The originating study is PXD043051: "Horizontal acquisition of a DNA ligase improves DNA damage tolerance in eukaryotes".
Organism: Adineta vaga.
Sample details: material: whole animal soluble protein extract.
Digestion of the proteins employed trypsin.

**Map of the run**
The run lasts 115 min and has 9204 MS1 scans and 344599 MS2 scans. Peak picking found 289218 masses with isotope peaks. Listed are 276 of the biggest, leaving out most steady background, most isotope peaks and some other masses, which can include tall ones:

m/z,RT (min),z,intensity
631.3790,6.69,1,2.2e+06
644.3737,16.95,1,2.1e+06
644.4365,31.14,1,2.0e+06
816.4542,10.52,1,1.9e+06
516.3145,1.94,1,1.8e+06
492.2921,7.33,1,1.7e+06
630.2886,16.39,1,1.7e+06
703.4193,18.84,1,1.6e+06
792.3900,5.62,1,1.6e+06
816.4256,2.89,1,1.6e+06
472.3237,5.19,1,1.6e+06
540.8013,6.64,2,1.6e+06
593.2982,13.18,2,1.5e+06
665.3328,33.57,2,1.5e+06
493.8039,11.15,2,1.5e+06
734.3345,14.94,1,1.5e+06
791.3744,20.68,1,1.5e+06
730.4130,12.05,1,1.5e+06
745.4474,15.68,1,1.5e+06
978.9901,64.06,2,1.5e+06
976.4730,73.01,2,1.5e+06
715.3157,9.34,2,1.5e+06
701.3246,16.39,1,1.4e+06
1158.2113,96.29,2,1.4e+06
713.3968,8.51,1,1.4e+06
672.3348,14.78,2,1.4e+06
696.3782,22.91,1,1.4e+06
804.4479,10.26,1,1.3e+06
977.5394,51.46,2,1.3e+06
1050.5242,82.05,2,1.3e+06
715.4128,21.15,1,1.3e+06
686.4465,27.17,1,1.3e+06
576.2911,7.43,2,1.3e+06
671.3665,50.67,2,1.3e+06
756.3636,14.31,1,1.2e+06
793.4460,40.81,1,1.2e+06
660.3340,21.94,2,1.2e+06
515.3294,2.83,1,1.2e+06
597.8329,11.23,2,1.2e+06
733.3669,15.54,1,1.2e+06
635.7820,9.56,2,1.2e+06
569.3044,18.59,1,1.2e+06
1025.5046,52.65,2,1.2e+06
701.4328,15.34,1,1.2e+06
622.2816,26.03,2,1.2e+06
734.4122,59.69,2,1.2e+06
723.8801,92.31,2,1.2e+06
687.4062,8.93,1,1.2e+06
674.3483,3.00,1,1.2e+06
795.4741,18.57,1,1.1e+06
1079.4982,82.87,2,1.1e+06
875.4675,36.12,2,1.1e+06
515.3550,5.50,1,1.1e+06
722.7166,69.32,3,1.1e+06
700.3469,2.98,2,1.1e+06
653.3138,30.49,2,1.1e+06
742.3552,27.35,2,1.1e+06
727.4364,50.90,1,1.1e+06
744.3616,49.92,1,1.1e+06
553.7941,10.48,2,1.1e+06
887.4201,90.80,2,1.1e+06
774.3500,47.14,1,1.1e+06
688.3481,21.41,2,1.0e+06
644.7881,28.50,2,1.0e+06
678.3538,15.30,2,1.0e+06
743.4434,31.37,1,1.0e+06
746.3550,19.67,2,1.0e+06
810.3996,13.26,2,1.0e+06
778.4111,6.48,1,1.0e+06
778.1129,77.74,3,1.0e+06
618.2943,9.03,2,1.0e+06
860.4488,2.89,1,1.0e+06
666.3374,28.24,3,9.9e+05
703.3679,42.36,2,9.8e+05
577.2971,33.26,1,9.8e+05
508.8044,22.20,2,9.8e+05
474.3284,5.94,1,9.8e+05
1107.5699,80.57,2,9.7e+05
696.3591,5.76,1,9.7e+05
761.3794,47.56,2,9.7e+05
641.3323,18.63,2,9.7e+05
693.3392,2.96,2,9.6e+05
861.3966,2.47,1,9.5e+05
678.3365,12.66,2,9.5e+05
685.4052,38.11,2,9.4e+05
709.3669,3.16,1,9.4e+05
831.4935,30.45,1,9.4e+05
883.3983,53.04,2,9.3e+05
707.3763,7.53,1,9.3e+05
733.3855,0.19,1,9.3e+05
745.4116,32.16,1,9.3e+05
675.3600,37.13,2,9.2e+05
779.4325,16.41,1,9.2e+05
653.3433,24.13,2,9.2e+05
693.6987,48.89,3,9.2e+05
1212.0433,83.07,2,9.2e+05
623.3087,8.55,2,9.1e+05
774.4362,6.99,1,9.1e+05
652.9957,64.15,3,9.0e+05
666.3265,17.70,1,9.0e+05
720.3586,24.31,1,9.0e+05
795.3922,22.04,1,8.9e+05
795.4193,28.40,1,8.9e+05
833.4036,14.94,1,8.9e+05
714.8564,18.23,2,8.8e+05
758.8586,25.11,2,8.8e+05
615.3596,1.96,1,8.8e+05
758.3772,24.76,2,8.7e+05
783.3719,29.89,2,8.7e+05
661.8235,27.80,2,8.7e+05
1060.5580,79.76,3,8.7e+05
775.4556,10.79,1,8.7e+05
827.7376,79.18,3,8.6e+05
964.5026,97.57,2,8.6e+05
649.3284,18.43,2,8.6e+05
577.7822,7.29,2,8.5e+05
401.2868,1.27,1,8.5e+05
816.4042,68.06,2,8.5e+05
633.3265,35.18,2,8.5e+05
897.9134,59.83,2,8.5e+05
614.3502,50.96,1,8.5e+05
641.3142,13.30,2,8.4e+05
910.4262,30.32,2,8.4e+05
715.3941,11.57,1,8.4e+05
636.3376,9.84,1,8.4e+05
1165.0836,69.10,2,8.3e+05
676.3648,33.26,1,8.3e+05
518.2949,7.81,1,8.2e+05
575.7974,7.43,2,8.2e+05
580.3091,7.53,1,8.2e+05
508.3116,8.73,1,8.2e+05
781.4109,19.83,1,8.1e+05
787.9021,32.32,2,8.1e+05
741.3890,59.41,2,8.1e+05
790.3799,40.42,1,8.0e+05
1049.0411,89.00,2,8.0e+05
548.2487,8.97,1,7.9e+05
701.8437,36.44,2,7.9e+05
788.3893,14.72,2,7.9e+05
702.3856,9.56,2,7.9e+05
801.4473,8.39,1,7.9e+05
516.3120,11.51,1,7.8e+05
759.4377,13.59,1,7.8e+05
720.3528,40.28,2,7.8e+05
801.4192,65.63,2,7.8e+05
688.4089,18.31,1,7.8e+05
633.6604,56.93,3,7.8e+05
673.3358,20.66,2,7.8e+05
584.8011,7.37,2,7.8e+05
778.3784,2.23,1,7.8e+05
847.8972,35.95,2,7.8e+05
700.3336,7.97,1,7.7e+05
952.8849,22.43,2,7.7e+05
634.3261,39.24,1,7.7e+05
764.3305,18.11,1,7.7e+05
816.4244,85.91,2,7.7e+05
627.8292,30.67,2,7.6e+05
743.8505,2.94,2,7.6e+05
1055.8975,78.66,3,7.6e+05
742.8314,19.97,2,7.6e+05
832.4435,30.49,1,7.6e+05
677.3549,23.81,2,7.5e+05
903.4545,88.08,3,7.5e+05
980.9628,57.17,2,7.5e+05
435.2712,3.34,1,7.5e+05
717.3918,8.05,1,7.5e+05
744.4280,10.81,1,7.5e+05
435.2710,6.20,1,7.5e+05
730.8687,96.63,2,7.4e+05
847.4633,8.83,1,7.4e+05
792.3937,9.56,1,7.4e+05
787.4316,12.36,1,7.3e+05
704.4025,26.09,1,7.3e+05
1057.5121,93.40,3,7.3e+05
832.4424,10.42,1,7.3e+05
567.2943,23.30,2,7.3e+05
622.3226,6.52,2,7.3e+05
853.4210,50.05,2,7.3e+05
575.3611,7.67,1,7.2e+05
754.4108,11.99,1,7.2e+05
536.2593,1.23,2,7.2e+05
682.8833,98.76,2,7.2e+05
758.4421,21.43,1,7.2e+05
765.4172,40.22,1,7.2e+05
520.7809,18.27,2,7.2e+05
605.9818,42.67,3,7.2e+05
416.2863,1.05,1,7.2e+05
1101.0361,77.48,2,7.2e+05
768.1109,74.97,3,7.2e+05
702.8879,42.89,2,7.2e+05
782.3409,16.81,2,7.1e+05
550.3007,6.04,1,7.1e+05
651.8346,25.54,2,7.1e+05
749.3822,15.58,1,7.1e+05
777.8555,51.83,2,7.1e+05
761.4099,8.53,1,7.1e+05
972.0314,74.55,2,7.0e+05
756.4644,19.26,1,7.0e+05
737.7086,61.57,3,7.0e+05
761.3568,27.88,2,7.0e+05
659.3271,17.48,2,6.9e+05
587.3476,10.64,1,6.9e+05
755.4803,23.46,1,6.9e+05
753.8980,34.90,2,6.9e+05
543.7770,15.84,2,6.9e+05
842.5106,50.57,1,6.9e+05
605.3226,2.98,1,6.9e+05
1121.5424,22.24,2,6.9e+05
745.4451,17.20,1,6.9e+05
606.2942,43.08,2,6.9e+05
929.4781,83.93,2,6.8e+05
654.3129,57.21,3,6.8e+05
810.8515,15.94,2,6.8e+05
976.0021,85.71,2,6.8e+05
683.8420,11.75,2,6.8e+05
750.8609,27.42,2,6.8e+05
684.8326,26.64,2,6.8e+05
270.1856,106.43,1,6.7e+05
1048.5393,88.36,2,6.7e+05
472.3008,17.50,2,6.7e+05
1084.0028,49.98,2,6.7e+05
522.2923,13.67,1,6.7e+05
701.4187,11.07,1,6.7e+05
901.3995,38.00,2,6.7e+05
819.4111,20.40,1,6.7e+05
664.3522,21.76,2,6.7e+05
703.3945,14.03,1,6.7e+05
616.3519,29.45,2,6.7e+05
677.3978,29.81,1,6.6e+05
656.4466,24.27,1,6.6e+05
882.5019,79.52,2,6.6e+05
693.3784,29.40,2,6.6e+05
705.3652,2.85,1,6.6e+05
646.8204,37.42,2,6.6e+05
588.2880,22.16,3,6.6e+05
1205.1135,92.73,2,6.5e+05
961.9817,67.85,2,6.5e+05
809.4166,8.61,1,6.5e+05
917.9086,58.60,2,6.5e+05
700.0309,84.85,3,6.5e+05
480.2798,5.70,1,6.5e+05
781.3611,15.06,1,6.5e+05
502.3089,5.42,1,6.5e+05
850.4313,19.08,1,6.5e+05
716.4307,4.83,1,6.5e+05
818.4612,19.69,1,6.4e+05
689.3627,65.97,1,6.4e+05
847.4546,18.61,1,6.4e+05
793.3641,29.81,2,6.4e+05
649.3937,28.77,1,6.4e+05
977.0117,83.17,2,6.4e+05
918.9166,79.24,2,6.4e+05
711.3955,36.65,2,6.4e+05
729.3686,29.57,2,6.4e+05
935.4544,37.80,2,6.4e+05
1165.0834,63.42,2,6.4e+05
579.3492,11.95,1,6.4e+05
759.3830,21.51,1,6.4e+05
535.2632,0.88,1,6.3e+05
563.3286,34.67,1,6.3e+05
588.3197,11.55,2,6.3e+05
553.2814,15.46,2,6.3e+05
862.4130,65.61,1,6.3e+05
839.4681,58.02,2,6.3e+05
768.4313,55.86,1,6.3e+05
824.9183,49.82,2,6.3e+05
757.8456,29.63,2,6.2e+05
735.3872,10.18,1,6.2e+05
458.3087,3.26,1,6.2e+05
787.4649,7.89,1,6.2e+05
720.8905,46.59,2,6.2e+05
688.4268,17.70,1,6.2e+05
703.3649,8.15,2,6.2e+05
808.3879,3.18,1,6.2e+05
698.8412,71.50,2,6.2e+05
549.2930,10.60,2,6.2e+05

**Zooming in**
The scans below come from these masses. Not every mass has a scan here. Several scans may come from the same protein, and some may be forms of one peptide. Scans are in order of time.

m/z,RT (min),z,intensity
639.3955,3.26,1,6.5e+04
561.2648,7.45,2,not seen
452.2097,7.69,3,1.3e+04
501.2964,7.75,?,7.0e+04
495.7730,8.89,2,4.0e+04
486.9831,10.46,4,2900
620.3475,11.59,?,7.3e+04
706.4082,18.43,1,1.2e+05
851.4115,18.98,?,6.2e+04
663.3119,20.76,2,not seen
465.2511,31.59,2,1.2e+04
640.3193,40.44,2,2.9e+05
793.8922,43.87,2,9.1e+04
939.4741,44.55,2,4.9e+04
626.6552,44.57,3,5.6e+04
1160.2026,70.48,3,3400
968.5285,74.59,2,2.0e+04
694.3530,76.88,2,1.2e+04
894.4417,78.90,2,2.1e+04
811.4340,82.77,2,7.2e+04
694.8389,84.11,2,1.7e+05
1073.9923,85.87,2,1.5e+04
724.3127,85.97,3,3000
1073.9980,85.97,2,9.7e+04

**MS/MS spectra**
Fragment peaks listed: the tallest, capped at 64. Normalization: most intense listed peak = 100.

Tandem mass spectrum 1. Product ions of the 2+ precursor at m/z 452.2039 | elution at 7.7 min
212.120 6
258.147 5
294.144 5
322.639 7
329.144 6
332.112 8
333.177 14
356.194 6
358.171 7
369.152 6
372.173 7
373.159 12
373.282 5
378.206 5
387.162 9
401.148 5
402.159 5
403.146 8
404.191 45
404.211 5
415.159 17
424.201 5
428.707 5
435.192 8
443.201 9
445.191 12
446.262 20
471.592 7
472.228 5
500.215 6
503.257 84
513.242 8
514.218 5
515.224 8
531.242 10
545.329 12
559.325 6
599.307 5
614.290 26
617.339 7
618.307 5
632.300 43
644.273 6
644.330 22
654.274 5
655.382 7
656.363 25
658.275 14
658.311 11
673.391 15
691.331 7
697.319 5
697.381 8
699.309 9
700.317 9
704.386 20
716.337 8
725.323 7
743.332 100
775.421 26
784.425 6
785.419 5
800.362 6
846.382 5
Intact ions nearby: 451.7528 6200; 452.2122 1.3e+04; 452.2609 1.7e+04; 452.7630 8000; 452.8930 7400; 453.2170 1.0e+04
Best hit: GMT[-18.0106]EVNDR 85% or none of these 15%
Source protein: E1 ubiquitin-activating enzyme (EDS130_LOCUS28895, A0A815BJM5, Adineta ricciae)
Fragment assignments: int. VND 329.144; y6++ 358.171; y3-NH3 387.162; b4 401.148; y3 404.191; precursor-H2O++ 443.201; b5 500.215; y4 503.257; y5-H2O 614.290; y5 632.300; y6-H2O 697.319; y7 846.382

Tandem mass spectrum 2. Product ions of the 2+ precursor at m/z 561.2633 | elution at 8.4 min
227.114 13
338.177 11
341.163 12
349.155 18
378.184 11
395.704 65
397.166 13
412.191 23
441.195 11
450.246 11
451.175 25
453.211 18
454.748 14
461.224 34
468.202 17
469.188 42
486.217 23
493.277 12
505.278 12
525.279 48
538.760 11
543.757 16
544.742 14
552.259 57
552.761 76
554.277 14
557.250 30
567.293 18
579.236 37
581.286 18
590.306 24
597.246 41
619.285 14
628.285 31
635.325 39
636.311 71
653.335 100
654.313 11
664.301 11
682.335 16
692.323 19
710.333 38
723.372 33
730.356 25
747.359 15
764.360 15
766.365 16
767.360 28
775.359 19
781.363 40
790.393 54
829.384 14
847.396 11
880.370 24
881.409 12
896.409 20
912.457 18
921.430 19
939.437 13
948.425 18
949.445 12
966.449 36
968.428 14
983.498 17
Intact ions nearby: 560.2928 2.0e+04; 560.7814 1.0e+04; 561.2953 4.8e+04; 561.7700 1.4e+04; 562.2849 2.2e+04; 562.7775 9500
Best hit: EAMHQLANAH 99%
Source protein: E1 ubiquitin-activating enzyme (EDS130_LOCUS28895, A0A815BJM5, Adineta ricciae)
Fragment assignments: y2 227.114; y3 341.163; y7++ 395.704; int. MHQ 397.166; y4 412.191; a4 441.195; int. HQLA 450.246; b4-H2O 451.175; y8++ 461.224; int. AMHQ 468.202; b4 469.188; y5 525.279; precursor-H2O++ 552.259; precursor-H2O++ isotope 552.761; b5-H2O 579.236; b5 597.246; y6-NH3 636.311; y6 653.335; a6 682.335; b6-H2O 692.323; b6 710.333; b7 781.363; y7 790.393; y8 921.430; b9-H2O 948.425; b9 966.449

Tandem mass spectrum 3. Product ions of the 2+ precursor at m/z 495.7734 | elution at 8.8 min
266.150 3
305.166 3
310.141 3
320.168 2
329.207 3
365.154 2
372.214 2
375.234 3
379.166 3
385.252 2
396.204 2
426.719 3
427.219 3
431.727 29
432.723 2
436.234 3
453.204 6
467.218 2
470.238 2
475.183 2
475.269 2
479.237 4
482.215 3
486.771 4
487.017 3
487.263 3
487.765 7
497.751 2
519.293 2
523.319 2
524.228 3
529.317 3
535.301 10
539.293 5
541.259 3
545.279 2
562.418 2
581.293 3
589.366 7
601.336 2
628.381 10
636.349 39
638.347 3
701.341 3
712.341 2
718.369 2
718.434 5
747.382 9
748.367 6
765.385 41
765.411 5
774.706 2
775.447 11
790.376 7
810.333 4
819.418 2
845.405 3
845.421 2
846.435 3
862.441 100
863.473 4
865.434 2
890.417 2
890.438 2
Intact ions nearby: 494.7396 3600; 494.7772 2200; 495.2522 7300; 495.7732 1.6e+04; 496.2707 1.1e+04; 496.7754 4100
Best hit: no confident match

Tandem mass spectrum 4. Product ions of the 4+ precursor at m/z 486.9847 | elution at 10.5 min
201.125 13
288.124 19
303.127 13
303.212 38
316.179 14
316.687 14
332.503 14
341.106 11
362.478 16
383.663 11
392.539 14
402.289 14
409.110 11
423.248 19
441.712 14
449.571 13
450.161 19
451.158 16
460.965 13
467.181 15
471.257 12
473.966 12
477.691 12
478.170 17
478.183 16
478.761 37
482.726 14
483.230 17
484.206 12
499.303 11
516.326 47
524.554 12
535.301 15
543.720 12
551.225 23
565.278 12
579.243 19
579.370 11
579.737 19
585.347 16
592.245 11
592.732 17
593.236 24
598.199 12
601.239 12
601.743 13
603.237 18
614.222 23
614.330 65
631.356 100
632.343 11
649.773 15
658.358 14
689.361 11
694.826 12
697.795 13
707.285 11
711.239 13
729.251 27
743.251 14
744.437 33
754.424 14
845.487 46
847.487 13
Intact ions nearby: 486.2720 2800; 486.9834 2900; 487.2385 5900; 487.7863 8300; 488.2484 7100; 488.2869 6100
Best hit: N[-17.0265]HSEYDKNETIDNVKR 70% or none of these 30%
Source protein: a variant or close relative of E1 ubiquitin-activating enzyme (EDS130_LOCUS28895, A0A815BJM5, Adineta ricciae), if the peptide is right
Fragment assignments: y2 303.212; y5++ 316.179; y3 402.289; y7++ 423.248; b4 451.158; b8-NH3++ 477.691; y8-H2O++ 478.761; precursor-NH3++++ 482.726; y4-NH3 499.303; y4 516.326; b10-H2O++ 592.245; b10-NH3++ 592.732; b10-NH3++ isotope 593.236; b10++ 601.239; b10++ isotope 601.743; b5 614.222; y5-NH3 614.330; y5 631.356; b6-H2O 711.239; b6 729.251; y6 744.437; y7 845.487

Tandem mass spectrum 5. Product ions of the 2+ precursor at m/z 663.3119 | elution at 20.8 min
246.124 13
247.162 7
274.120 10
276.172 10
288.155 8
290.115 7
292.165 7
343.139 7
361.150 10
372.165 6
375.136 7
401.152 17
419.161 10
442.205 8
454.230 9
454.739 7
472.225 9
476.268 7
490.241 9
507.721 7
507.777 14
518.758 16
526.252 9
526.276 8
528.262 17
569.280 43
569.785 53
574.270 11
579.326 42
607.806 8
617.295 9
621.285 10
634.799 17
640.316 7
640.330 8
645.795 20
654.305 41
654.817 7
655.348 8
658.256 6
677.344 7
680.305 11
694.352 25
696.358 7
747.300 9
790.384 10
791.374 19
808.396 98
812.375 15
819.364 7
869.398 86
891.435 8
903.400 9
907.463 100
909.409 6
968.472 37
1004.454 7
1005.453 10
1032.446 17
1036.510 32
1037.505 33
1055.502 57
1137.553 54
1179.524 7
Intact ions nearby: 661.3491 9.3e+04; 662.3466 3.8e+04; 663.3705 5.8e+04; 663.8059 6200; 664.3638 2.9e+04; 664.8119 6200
Best hit: GMTEVNDREFK 99%
Source protein: E1 ubiquitin-activating enzyme (EDS130_LOCUS28895, A0A815BJM5, Adineta ricciae)
Fragment assignments: y2-H2O 276.172; b3 290.115; b4-H2O 401.152; b4 419.161; y7++ 454.230; b9-H2O++ 507.721; y8++ 518.758; y9++ 569.280; y9++ isotope 569.785; y4 579.326; y10++ 634.799; precursor-H2O++ 654.305; y5 694.352; b7 747.300; y6-H2O 790.384; y6-NH3 791.374; y6 808.396; b8 903.400; y7 907.463; a9 1004.454; b9 1032.446; y8 1036.510; y8 isotope 1037.505; y9 1137.553; b10 1179.524

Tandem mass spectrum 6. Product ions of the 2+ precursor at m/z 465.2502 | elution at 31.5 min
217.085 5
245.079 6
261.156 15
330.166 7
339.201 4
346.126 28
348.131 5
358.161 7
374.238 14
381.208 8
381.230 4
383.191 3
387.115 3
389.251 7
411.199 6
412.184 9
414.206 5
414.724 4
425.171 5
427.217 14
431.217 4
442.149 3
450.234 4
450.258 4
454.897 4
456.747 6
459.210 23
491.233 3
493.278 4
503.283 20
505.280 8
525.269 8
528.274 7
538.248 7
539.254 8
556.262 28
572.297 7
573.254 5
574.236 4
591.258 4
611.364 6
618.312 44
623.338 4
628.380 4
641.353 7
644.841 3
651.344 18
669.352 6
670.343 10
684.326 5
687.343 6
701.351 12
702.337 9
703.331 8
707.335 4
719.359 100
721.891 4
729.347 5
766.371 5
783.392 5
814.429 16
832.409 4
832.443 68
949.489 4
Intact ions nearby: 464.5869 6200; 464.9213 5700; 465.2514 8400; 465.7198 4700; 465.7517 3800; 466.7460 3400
Best hit: PLTDELNK 99%
Source protein: E1 ubiquitin-activating enzyme (EDS130_LOCUS28895, A0A815BJM5, Adineta ricciae)
Fragment assignments: int. DE 245.079; y2 261.156; int. LTD 330.166; int. TDE 346.126; int. DEL 358.161; y3 374.238; b4 427.217; int. LTDE 459.210; y4 503.283; b5-H2O 538.248; b5 556.262; y5 618.312; a6 641.353; b6-H2O 651.344; b6 669.352; y6-H2O 701.351; y6-NH3 702.337; y6 719.359; b7-NH3 766.371; b7 783.392; y7-H2O 814.429; y7 832.443

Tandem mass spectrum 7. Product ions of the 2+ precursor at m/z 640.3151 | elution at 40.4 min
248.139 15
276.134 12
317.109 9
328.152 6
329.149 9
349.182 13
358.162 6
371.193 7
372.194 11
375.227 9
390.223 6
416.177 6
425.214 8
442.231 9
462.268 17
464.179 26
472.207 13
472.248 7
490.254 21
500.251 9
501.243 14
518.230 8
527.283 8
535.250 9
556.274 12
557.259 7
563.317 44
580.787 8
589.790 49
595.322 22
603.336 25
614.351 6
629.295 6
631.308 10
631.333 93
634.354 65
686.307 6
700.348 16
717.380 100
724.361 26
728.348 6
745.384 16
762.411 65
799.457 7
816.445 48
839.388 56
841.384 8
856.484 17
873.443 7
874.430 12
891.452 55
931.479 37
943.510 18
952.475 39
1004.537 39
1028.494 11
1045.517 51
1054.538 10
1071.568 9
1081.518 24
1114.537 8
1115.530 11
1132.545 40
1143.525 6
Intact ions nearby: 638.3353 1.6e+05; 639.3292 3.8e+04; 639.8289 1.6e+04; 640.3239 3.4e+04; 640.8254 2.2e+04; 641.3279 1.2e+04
Best hit: TPEIDEGLYSR 99%
Source protein: E1 ubiquitin-activating enzyme (EDS130_LOCUS28895, A0A815BJM5, Adineta ricciae)
Fragment assignments: b3 328.152; y3 425.214; y10-H2O++ 580.787; y10++ 589.790; y5 595.322; precursor-H2O++ 631.308; y6 724.361; y7 839.388; y8 952.475; y9 1081.518

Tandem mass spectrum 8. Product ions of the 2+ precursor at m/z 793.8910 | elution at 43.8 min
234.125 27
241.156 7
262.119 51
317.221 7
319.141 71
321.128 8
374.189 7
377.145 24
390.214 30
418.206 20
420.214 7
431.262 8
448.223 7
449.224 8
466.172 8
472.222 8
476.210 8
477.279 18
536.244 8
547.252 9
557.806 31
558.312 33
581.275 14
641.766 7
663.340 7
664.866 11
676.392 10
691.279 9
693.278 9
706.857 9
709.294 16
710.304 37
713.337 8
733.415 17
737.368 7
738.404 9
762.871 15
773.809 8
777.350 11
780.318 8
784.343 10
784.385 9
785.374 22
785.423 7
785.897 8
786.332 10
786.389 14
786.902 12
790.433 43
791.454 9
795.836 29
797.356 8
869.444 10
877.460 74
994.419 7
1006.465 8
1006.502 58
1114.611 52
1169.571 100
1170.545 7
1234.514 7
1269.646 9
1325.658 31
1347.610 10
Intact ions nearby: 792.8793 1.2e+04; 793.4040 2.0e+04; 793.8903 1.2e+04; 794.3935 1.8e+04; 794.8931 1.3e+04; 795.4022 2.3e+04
Best hit: NFGVYESGGTVTEVK 99%
Source protein: E1 ubiquitin-activating enzyme (EDS130_LOCUS28895, A0A815BJM5, Adineta ricciae)
Fragment assignments: a2 234.125; b2 262.119; b3 319.141; a4 390.214; b4 418.206; y5-NH3 558.312; b5 581.275; y13++ 663.340; y6 676.392; b6-NH3 693.278; b6 710.304; y7 733.415; b7-NH3 780.318; precursor-NH3++ 785.374; y8 790.433; b7 797.356; y9 877.460; b10-H2O 994.419; y10 1006.502; y11 1169.571; y13 1325.658

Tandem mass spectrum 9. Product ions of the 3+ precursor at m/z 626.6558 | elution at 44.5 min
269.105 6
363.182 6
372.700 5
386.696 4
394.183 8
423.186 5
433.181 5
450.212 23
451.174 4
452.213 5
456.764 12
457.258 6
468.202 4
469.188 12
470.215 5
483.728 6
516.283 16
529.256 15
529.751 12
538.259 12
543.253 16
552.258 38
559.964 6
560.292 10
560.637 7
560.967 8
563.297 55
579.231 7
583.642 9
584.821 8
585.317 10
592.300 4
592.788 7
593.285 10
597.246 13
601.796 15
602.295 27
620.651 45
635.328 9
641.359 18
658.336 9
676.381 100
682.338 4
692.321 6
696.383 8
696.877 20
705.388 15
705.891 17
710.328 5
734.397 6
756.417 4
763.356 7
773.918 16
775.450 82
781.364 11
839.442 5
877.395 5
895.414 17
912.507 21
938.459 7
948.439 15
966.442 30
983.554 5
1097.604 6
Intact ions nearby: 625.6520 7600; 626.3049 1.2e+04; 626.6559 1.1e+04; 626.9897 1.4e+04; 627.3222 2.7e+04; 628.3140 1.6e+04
Against scan 2, this peptide measures about 756.43 Da heavier. Shared peaks include scan 2's b4, b5, b6, b7 and b9. Moved by the same mass, divided by the ion's charge: scan 2's y2 to 983.554 (y9 here), y3 to 1097.604 (y10 here), y7++ to 773.918 (y14++ here), y8++ to 839.442 (y15++ here).
Best hit: EAMHQLANAHVLISGMR 99%
Source protein: E1 ubiquitin-activating enzyme (EDS130_LOCUS28895, A0A815BJM5, Adineta ricciae)
Fragment assignments: int. MH 269.105; y3 363.182; int. ANAH 394.183; y4-NH3 433.181; y4 450.212; b4-H2O 451.174; y8++ 456.764; int. AMHQ 468.202; b4 469.188; b9++ 483.728; y14+++ 516.283; b10-H2O++ 543.253; b10++ 552.258; y15+++ 559.964; y5 563.297; b5-H2O 579.231; y16+++ 583.642; y11++ 584.821; b11-H2O++ 592.788; b11-NH3++ 593.285; b5 597.246; b11++ 601.796; precursor-H2O+++ 620.651; y12++ 641.359; b12++ 658.336; y6 676.381; a6 682.338; b6-H2O 692.321; y13-H2O++ 696.383; y13-NH3++ 696.877; y13++ 705.388; y13++ isotope 705.891; b6 710.328; b7-H2O 763.356; y14++ 773.918; y7 775.450; b7 781.364; y15++ 839.442; b8-H2O 877.395; b8 895.414; y8 912.507; a9 938.459; b9-H2O 948.439; b9 966.442; y9 983.554; y10 1097.604

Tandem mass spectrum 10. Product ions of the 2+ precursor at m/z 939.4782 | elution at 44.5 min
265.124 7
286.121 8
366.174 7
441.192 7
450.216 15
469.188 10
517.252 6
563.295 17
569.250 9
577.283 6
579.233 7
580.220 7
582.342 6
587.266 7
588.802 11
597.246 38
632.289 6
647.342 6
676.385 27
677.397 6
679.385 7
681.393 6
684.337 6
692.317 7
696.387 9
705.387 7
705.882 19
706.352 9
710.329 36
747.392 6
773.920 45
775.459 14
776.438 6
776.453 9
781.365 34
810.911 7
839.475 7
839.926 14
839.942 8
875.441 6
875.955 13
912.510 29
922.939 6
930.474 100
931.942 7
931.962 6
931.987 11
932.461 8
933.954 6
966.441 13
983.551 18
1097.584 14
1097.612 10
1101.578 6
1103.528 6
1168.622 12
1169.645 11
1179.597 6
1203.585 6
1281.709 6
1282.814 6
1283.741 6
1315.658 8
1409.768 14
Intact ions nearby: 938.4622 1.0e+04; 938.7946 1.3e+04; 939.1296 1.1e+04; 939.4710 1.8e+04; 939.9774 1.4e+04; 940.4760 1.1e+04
Same neutral mass as scan 9, in a different charge state and at about the same time. The peaks in common include that scan's y5, y6, y7, y8, y9, y10, y13++ and y14++.
Best hit: EAMHQLANAHVLISGMR 99%
Source protein: E1 ubiquitin-activating enzyme (EDS130_LOCUS28895, A0A815BJM5, Adineta ricciae)
Fragment assignments: a4 441.192; y4 450.216; b4 469.188; y5 563.295; a5 569.250; b5-H2O 579.233; b5-NH3 580.220; b5 597.246; y6 676.385; b6-H2O 692.317; y13-H2O++ 696.387; y13++ 705.387; b13-H2O++ 705.882; b13-NH3++ 706.352; b6 710.329; y14++ 773.920; y7 775.459; b7 781.365; y8 912.510; precursor-H2O++ 930.474; b9 966.441; y9 983.551; y10 1097.584; y11 1168.622; y12 1281.709; b12 1315.658; y13 1409.768

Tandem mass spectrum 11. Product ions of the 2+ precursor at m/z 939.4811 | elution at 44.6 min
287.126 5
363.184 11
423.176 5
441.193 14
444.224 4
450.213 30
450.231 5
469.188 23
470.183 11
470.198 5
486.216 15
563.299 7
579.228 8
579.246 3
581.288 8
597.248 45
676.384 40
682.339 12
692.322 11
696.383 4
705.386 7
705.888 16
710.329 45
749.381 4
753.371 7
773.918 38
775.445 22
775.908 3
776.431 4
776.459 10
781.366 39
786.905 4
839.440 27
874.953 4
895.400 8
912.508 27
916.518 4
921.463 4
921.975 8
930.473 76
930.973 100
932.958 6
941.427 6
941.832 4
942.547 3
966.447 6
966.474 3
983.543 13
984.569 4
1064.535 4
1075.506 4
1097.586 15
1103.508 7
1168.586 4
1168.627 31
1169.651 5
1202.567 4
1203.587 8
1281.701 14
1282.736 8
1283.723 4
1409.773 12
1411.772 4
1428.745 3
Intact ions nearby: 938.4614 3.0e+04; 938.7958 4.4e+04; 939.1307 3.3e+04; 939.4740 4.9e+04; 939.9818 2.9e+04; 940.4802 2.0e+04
Same neutral mass as scan 9, in a different charge state and at about the same time. Recurring here: that scan's y6, y7, y8, y9, y10, y13++, y14++ and y15++.
Best hit: EAMHQLANAHVLISGMR 99%
Source protein: E1 ubiquitin-activating enzyme (EDS130_LOCUS28895, A0A815BJM5, Adineta ricciae)
Fragment assignments: y3 363.184; a4 441.193; y4 450.213; b4 469.188; y5 563.299; b5-H2O 579.228; b5 597.248; y6 676.384; a6 682.339; b6-H2O 692.322; y13-H2O++ 696.383; y13++ 705.386; b6 710.329; b14-H2O++ 749.381; a7 753.371; y14++ 773.918; y7 775.445; b7 781.366; b15++ 786.905; y15++ 839.440; y16++ 874.953; b8 895.400; y8 912.508; precursor-H2O++ 930.473; precursor-NH3++ 930.973; b9 966.447; y9 983.543; a10 1075.506; y10 1097.586; b10 1103.508; y11 1168.627; b11 1202.567; y12 1281.701; y13 1409.773; b13 1428.745

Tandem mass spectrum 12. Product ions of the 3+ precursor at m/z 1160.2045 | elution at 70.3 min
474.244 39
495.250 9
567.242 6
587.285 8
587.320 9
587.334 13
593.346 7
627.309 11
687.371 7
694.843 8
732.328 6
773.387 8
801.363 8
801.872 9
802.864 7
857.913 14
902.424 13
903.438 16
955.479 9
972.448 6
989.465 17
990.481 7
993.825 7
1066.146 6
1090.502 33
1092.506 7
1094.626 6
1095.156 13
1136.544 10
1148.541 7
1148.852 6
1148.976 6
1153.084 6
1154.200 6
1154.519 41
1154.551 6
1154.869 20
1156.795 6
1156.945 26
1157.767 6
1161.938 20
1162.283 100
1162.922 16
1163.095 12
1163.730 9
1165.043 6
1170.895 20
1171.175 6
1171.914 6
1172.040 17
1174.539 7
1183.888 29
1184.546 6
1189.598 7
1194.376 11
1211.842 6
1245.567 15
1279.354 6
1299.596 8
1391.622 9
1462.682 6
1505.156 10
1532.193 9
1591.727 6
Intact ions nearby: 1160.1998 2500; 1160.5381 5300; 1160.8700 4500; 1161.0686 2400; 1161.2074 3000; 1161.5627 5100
Best hit: S[+27.9949]VIIHDC[+57.0215]GKVDYADLSSQYYFSEADIGQNR 30% or none of these 70%
Source protein: a variant or close relative of E1 ubiquitin-activating enzyme (EDS130_LOCUS28895, A0A815BJM5, Adineta ricciae), if the peptide is right
Fragment assignments: y4 474.244; y5 587.320; y7 773.387; b14++ 801.363; b15++ 857.913; y8 902.424; y9-NH3 972.448; y9 989.465; b19++ 1090.502; y10 1136.544; precursor-H2O+++ 1154.200; precursor-NH3+++ 1154.519; b20++ 1172.040; b21++ 1245.567; y11 1299.596; y12 1462.682

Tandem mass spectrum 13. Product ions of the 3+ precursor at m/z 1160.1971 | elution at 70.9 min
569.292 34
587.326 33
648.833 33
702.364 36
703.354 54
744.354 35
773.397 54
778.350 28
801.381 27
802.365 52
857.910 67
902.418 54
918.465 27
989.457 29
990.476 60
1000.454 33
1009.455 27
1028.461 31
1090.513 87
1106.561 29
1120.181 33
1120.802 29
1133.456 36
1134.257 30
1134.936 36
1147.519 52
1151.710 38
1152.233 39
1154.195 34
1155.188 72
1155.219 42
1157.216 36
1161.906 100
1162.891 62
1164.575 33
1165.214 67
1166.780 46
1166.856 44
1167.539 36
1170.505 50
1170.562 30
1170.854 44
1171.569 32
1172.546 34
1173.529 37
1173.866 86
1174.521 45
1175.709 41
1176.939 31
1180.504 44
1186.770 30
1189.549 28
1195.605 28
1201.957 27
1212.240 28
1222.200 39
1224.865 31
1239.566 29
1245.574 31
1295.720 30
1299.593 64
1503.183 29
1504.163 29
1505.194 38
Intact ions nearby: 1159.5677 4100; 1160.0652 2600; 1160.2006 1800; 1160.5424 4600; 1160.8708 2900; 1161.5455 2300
Best hit: S[+27.9949]VIIHDC[+57.0215]GKVDYADLSSQYYFSEADIGQNR 30% or none of these 70%
Source protein: a variant or close relative of E1 ubiquitin-activating enzyme (EDS130_LOCUS28895, A0A815BJM5, Adineta ricciae), if the peptide is right
Fragment assignments: b10++ 569.292; y5 587.326; y6 702.364; y7 773.397; b14++ 801.381; b15++ 857.910; y8 902.418; y9 989.457; b18-NH3++ 1000.454; b19++ 1090.513; precursor-H2O+++ 1154.195; b21++ 1245.574; y11 1299.593; b26++ 1503.183

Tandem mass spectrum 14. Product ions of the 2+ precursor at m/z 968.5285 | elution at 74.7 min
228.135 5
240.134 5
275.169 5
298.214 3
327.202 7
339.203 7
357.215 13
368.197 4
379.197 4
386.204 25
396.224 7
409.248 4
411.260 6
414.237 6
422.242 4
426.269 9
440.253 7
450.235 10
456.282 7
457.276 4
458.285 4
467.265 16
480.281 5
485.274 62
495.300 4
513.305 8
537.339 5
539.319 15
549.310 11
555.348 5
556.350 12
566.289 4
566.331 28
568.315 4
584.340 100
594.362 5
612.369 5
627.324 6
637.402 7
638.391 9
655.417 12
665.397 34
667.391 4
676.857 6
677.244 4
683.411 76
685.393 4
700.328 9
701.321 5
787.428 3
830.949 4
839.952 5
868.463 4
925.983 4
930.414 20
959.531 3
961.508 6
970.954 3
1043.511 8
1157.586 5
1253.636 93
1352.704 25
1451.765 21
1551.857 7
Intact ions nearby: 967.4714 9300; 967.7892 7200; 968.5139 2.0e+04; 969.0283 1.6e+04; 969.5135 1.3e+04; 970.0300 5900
Best hit: ASVQVVVPLLSE[+14.0157]SYSSTR 90%
Source protein: a variant or close relative of E1 ubiquitin-activating enzyme (EDS130_LOCUS28895, A0A815BJM5, Adineta ricciae)
Fragment assignments: int. VQ 228.135; b3-H2O 240.134; int. VVV 298.214; int. VQV 327.202; b4-H2O 368.197; b4 386.204; int. PLLS 411.260; int. SVQV 414.237; int. VQVV 426.269; y4 450.235; a5 457.276; b5-H2O 467.265; b5 485.274; a6 556.350; b6-H2O 566.331; b6 584.340; y11++ 627.324; a7 655.417; b7-H2O 665.397; y12++ 676.857; b7 683.411; y6 700.328; y15-H2O++ 830.949; y15++ 839.952; y8 930.414; precursor-H2O++ 959.531; y9 1043.511; y11 1253.636; y12 1352.704; y13 1451.765

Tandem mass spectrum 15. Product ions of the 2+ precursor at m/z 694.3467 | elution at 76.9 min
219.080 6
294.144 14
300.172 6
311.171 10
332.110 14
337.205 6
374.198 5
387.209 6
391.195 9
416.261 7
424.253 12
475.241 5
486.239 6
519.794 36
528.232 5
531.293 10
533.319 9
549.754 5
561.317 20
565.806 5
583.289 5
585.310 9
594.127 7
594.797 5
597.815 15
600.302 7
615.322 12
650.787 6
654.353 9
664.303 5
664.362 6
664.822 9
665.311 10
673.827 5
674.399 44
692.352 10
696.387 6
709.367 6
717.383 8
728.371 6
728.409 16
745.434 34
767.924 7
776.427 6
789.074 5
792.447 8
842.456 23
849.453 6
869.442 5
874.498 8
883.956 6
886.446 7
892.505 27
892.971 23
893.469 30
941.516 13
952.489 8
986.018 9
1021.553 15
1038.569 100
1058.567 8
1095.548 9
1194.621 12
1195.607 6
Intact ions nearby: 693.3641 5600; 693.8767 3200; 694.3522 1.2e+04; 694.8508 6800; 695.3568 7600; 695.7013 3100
Best hit: MSMPVNLHLAFQ 99%
Source protein: a variant or close relative of E1 ubiquitin-activating enzyme (EDS130_LOCUS28895, A0A815BJM5, Adineta ricciae)
Fragment assignments: b2 219.080; y2 294.144; int. PVN 311.171; b3-H2O 332.110; int. PVNL 424.253; y9++ 519.794; b5-H2O 528.232; int. PVNLH 561.317; y10++ 585.310; y5 615.322; int. PVNLHL 674.399; y6 728.409; y7 842.456; y8 941.516; y9-NH3 1021.553; y9 1038.569

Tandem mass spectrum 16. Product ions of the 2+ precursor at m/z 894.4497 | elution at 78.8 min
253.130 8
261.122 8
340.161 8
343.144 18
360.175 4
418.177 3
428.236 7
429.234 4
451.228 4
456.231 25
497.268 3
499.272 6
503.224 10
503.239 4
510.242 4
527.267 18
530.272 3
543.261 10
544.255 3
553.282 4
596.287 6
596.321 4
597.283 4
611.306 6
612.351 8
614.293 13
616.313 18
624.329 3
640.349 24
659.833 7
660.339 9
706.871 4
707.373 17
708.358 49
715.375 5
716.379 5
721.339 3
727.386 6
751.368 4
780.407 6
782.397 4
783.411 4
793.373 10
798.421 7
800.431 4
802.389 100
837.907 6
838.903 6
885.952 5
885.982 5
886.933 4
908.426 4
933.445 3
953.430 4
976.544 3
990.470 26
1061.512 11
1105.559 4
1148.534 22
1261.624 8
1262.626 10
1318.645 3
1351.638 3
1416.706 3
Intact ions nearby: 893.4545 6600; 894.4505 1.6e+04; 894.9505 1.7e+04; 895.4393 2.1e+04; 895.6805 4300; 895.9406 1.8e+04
Best hit: LAPNMISAGMSVIYSPH 99%
Source protein: a variant or close relative of E1 ubiquitin-activating enzyme (EDS130_LOCUS28895, A0A815BJM5, Adineta ricciae)
Fragment assignments: y2 253.130; y3 340.161; int. PNM 343.144; int. PNMI 456.231; a5 499.272; y4 503.224; b5-NH3 510.242; b5 527.267; int. PNMIS 543.261; a6 612.351; int. PNMISA 614.293; y5 616.313; b6 640.349; y6 715.375; b7 727.386; b8-H2O 780.407; y15-H2O++ 793.373; b8 798.421; y15++ 802.389; y16++ 837.907; y8 933.445; y9 990.470; y10 1061.512; y11 1148.534; y12 1261.624; y12 isotope 1262.626

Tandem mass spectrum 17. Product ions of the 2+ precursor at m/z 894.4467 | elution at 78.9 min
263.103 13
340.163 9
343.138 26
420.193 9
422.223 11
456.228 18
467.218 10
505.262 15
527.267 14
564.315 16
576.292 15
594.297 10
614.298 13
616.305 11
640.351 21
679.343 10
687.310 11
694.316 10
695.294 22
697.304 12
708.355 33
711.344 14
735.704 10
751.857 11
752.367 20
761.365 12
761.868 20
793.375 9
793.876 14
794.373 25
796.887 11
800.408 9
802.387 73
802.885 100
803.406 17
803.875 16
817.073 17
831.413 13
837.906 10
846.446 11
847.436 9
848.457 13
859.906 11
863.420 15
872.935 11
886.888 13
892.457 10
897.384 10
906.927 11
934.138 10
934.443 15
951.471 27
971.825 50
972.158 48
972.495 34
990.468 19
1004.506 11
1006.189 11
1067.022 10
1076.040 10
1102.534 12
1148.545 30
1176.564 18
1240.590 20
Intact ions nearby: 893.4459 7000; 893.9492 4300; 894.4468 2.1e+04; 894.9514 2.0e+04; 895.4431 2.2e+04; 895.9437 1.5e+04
Same precursor as scan 16 and at about the same time. Recurring here: that scan's b5, b6, y3, y5, y9, y11, y15++ and y16++.
Best hit: LAPNMISAGMSVIYSPH 90%
Source protein: a variant or close relative of E1 ubiquitin-activating enzyme (EDS130_LOCUS28895, A0A815BJM5, Adineta ricciae)
Fragment assignments: y3 340.163; b5 527.267; y5 616.305; b6 640.351; y15-H2O++ 793.375; y15-NH3++ 793.876; y15-NH3++ isotope 794.373; y15++ 802.387; y15++ isotope 802.885; y16++ 837.906; y9 990.468; y11 1148.545

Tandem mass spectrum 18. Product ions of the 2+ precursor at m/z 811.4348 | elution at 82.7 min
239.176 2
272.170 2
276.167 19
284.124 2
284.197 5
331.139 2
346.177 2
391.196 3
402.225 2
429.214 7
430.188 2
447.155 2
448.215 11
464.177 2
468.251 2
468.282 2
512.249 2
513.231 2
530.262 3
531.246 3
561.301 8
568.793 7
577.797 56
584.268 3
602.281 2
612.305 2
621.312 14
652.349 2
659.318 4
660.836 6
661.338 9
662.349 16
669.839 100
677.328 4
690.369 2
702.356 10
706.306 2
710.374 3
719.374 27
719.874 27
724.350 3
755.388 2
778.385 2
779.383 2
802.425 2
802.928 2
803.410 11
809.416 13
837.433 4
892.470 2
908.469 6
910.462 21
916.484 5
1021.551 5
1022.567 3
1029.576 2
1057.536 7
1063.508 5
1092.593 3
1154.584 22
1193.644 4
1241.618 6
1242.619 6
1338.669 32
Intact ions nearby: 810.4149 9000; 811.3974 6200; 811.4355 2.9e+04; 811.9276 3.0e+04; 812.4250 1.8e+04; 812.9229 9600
Best hit: IAVPSPFTFTIGDTR 99%
Source protein: E1 ubiquitin-activating enzyme (EDS130_LOCUS28895, A0A815BJM5, Adineta ricciae)
Fragment assignments: y2 276.167; b3 284.197; int. PFT 346.177; y3 391.196; int. PSPF 429.214; y4 448.215; b5 468.282; int. PSPFT 530.262; y5 561.301; y10-H2O++ 568.793; y10++ 577.797; y11-H2O++ 612.305; y11++ 621.312; y12-H2O++ 660.836; y12-H2O++ isotope 661.338; y6 662.349; y12++ 669.839; int. PSPFTF 677.328; y13-H2O++ 710.374; y13++ 719.374; y13++ isotope 719.874; precursor-H2O++ 802.425; precursor-NH3++ 802.928; y7 809.416; y8 910.462; y9 1057.536; y10 1154.584; y11 1241.618; y11 isotope 1242.619; y12 1338.669
Probably co-isolated: DSVQTALALDDSLFK, 2+, precursor 811.92. Ions: b6 602.281; y6 724.350; y7 837.433; y8 908.469; y9 1021.551; y10 1092.593; y11 1193.644

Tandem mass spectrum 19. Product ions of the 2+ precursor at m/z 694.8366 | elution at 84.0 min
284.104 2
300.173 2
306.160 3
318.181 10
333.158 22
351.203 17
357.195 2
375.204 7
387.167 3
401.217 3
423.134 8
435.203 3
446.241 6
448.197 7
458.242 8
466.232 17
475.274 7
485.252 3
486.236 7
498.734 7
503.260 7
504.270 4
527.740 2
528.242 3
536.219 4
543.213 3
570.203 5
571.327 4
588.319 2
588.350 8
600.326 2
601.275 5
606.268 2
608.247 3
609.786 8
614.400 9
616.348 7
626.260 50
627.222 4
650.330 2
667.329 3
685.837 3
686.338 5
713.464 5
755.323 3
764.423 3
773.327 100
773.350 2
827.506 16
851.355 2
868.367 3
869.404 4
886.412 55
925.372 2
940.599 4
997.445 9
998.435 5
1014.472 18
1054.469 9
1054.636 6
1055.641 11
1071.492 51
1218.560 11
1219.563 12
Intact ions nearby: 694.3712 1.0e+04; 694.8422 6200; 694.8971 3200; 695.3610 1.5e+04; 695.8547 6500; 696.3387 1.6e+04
Best hit: GLFGQIFC[+57.0215]DFGK 99%
Source protein: E1 ubiquitin-activating enzyme (EDS130_LOCUS28895, A0A815BJM5, Adineta ricciae)
Fragment assignments: b3-H2O 300.173; b3 318.181; int. FGQ 333.158; y3 351.203; b4-H2O 357.195; b4 375.204; y6++ 387.167; int. FC[+57.0215]D 423.134; int. LFGQ 446.241; y4 466.232; b5-H2O 485.252; b5-NH3 486.236; y8-H2O++ 498.734; b5 503.260; y9-NH3++ 527.740; y9-NH3++ isotope 528.242; int. IFC[+57.0215]D 536.219; int. FC[+57.0215]DF 570.203; a6 588.350; y10-NH3++ 601.275; y5-H2O 608.247; y10++ 609.786; b6 616.348; y5 626.260; precursor-H2O++ 685.837; precursor-H2O++ isotope 686.338; y6-H2O 755.323; y6 773.327; y7 886.412; y8-NH3 997.445; y8 1014.472; y9-NH3 1054.469; y9 1071.492; y10 1218.560; y10 isotope 1219.563

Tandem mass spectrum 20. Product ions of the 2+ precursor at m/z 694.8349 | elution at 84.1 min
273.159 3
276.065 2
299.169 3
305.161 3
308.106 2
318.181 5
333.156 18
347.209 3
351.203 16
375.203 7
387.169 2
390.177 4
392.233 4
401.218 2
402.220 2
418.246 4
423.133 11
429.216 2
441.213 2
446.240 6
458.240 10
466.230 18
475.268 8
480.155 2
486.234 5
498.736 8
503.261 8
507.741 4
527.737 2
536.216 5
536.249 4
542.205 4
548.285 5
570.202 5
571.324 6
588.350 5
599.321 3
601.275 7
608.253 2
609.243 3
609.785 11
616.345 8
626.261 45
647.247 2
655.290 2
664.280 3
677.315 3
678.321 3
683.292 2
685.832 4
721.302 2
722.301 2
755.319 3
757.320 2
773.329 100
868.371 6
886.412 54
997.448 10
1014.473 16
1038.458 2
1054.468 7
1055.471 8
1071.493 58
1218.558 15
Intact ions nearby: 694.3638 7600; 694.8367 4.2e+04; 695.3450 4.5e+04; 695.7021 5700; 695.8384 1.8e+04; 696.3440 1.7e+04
The same precursor as scan 19 and at about the same time. Recurring here: scan 19's y5, y6, y6++, y7, y8, y9, y10 and y10++.
Best hit: GLFGQIFC[+57.0215]DFGK 99%
Source protein: E1 ubiquitin-activating enzyme (EDS130_LOCUS28895, A0A815BJM5, Adineta ricciae)
Fragment assignments: int. C[+57.0215]D 276.065; int. GQI 299.169; int. FC[+57.0215] 308.106; b3 318.181; int. FGQ 333.156; a4 347.209; y3 351.203; b4 375.203; y6++ 387.169; int. FC[+57.0215]D 423.133; int. LFGQ 446.240; y4 466.230; a5 475.268; int. C[+57.0215]DFG 480.155; b5-NH3 486.234; y8-H2O++ 498.736; b5 503.261; y8++ 507.741; y9-NH3++ 527.737; int. IFC[+57.0215]D 536.216; y9++ 536.249; int. FC[+57.0215]DF 570.202; a6 588.350; b6-NH3 599.321; y10-NH3++ 601.275; y5-H2O 608.253; y10++ 609.785; b6 616.345; y5 626.261; precursor-H2O++ 685.832; y6-H2O 755.319; y6 773.329; y7 886.412; y8-NH3 997.448; y8 1014.473; y9-NH3 1054.468; y9-NH3 isotope 1055.471; y9 1071.493; y10 1218.558

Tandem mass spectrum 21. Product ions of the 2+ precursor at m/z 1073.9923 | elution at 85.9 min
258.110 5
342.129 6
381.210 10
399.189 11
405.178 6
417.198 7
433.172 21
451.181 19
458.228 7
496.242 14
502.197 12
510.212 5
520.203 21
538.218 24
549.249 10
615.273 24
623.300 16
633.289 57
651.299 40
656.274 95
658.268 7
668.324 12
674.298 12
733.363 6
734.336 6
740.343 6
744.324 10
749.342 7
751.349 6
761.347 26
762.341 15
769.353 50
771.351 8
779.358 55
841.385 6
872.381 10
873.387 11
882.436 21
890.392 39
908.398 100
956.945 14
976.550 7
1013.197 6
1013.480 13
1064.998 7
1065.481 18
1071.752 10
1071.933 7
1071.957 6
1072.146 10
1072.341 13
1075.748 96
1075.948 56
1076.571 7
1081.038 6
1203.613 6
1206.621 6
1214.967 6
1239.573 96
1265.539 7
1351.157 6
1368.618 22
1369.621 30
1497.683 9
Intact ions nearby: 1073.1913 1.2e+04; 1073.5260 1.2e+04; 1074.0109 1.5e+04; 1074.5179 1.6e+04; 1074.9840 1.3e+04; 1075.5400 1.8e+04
Best hit: SFSESLQEPEMLIC[+57.0215]DFSK 99%
Source protein: E1 ubiquitin-activating enzyme (EDS130_LOCUS28895, A0A815BJM5, Adineta ricciae)
Fragment assignments: int. QE 258.110; y3 381.210; int. SESL 417.198; b4-H2O 433.172; b4 451.181; int. ESLQ 458.228; y4 496.242; b5-H2O 520.203; b5 538.218; a6 623.300; b6-H2O 633.289; b6 651.299; y5 656.274; y6-H2O 751.349; b7-H2O 761.347; b7-NH3 762.341; y6 769.353; b7 779.358; y7 882.436; b8-H2O 890.392; b8 908.398; y16++ 956.945; y8 1013.480; precursor-H2O++ 1064.998; precursor-NH3++ 1065.481; y10 1239.573; b11 1265.539; y11 1368.618; y11 isotope 1369.621

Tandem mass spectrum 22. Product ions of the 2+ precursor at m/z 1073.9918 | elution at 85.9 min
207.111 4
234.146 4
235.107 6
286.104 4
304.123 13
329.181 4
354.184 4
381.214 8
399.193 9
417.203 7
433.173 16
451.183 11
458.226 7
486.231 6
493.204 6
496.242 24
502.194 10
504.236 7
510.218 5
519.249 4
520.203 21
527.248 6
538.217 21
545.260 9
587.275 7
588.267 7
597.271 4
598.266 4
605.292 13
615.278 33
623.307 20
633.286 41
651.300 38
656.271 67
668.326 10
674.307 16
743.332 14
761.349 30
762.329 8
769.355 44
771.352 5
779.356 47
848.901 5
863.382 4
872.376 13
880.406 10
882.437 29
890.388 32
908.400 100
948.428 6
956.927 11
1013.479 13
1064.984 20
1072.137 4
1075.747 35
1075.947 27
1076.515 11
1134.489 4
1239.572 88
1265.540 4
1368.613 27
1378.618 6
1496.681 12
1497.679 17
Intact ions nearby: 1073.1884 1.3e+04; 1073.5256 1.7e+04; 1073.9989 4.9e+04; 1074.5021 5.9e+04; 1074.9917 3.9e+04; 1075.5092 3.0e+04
Same precursor as scan 21 and at about the same time. The peaks in common include scan 21's y4, y5, y6, y7, y8, y10, y11 and y16++.
Best hit: SFSESLQEPEMLIC[+57.0215]DFSK 99%
Source protein: E1 ubiquitin-activating enzyme (EDS130_LOCUS28895, A0A815BJM5, Adineta ricciae)
Fragment assignments: a2 207.111; y2 234.146; b2 235.107; int. SLQ 329.181; y3 381.214; b4-H2O 433.173; b4 451.183; int. ESLQ 458.226; y4 496.242; a5 510.218; b5-H2O 520.203; b5 538.217; a6 623.307; b6-H2O 633.286; b6 651.300; y5 656.271; b7-H2O 761.349; b7-NH3 762.329; y6 769.355; b7 779.356; y14++ 848.901; a8 880.406; y7 882.437; b8-H2O 890.388; b8 908.400; y16-NH3++ 948.428; y16++ 956.927; y8 1013.479; precursor-H2O++ 1064.984; b10 1134.489; y10 1239.572; b11 1265.540; y11 1368.613; b12 1378.618; y12 1496.681; y12 isotope 1497.679

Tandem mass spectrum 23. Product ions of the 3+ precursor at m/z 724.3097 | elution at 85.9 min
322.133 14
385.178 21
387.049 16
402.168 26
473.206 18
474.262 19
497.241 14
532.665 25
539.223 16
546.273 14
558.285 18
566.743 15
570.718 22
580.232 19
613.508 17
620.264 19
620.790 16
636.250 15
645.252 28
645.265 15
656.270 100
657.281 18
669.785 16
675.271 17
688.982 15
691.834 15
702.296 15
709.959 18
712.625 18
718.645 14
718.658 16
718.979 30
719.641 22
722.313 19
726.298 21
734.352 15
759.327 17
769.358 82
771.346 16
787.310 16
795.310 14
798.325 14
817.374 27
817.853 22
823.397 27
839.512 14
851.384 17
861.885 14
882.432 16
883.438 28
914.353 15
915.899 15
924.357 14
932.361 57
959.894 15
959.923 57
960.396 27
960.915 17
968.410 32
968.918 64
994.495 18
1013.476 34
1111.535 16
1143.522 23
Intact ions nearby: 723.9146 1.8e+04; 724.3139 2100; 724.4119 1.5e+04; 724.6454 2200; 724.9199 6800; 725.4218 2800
Best hit: SFSESLQEPEMLIC[+57.0215]DFSK, carrying an aluminium ion in place of three protons (+23.958 Da) at an undetermined site 40% or none of these 60%
Source protein: E1 ubiquitin-activating enzyme (EDS130_LOCUS28895, A0A815BJM5, Adineta ricciae), if the peptide is right
Fragment assignments: y6++ 385.178; y5 656.270; precursor-NH3+++ 718.645; precursor-NH3+++ isotope 718.979; y6 769.358; y13++ 817.374; y7 882.432; b8-H2O 914.353; b8 932.361; y16-H2O++ 959.923; y16-NH3++ 960.396; y16++ 968.918; y8 1013.476

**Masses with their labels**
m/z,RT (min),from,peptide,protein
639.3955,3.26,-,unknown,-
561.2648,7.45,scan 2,EAMHQLANAH,E1 ubiquitin-activating enzyme (A0A815BJM5)
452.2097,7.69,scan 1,GMT[-18.0106]EVNDR,E1 ubiquitin-activating enzyme (A0A815BJM5)
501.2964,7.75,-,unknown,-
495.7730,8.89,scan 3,unknown,-
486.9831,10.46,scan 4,N[-17.0265]HSEYDKNETIDNVKR (uncertain),"a variant or close relative of E1 ubiquitin-activating enzyme (A0A815BJM5), if the peptide is right"
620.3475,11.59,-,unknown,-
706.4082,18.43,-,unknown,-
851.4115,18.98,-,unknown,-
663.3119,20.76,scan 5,GMTEVNDREFK,E1 ubiquitin-activating enzyme (A0A815BJM5)
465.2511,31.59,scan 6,PLTDELNK,E1 ubiquitin-activating enzyme (A0A815BJM5)
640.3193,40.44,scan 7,TPEIDEGLYSR,E1 ubiquitin-activating enzyme (A0A815BJM5)
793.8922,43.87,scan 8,NFGVYESGGTVTEVK,E1 ubiquitin-activating enzyme (A0A815BJM5)
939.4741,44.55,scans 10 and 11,EAMHQLANAHVLISGMR,E1 ubiquitin-activating enzyme (A0A815BJM5)
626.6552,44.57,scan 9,EAMHQLANAHVLISGMR,E1 ubiquitin-activating enzyme (A0A815BJM5)
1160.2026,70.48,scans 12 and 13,S[+27.9949]VIIHDC[+57.0215]GKVDYADLSSQYYFSEADIGQNR (only a guess),"a variant or close relative of E1 ubiquitin-activating enzyme (A0A815BJM5), if the peptide is right"
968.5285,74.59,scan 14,ASVQVVVPLLSE[+14.0157]SYSSTR,a variant or close relative of E1 ubiquitin-activating enzyme (A0A815BJM5)
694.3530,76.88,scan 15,MSMPVNLHLAFQ,a variant or close relative of E1 ubiquitin-activating enzyme (A0A815BJM5)
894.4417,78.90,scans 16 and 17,LAPNMISAGMSVIYSPH,a variant or close relative of E1 ubiquitin-activating enzyme (A0A815BJM5)
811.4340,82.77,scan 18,IAVPSPFTFTIGDTR,E1 ubiquitin-activating enzyme (A0A815BJM5)
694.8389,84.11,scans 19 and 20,GLFGQIFC[+57.0215]DFGK,E1 ubiquitin-activating enzyme (A0A815BJM5)
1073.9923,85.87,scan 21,SFSESLQEPEMLIC[+57.0215]DFSK,E1 ubiquitin-activating enzyme (A0A815BJM5)
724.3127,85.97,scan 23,SFSESLQEPEMLIC[+57.0215]DFSK with an aluminium ion in place of three protons (+23.958 Da); the site is not settled (only a guess),"E1 ubiquitin-activating enzyme (A0A815BJM5), if the peptide is right"
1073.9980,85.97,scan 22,SFSESLQEPEMLIC[+57.0215]DFSK,E1 ubiquitin-activating enzyme (A0A815BJM5)

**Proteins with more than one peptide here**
- Scans 1, 2, 5, 6, 7, 8, 9, 10, 11, 14, 15, 16, 17, 18, 19, 20, 21 and 22: 13 peptides of E1 ubiquitin-activating enzyme (EDS130_LOCUS28895, A0A815BJM5, Adineta ricciae) or of its close relatives. Scans 4, 12, 13 and 23 may belong here too.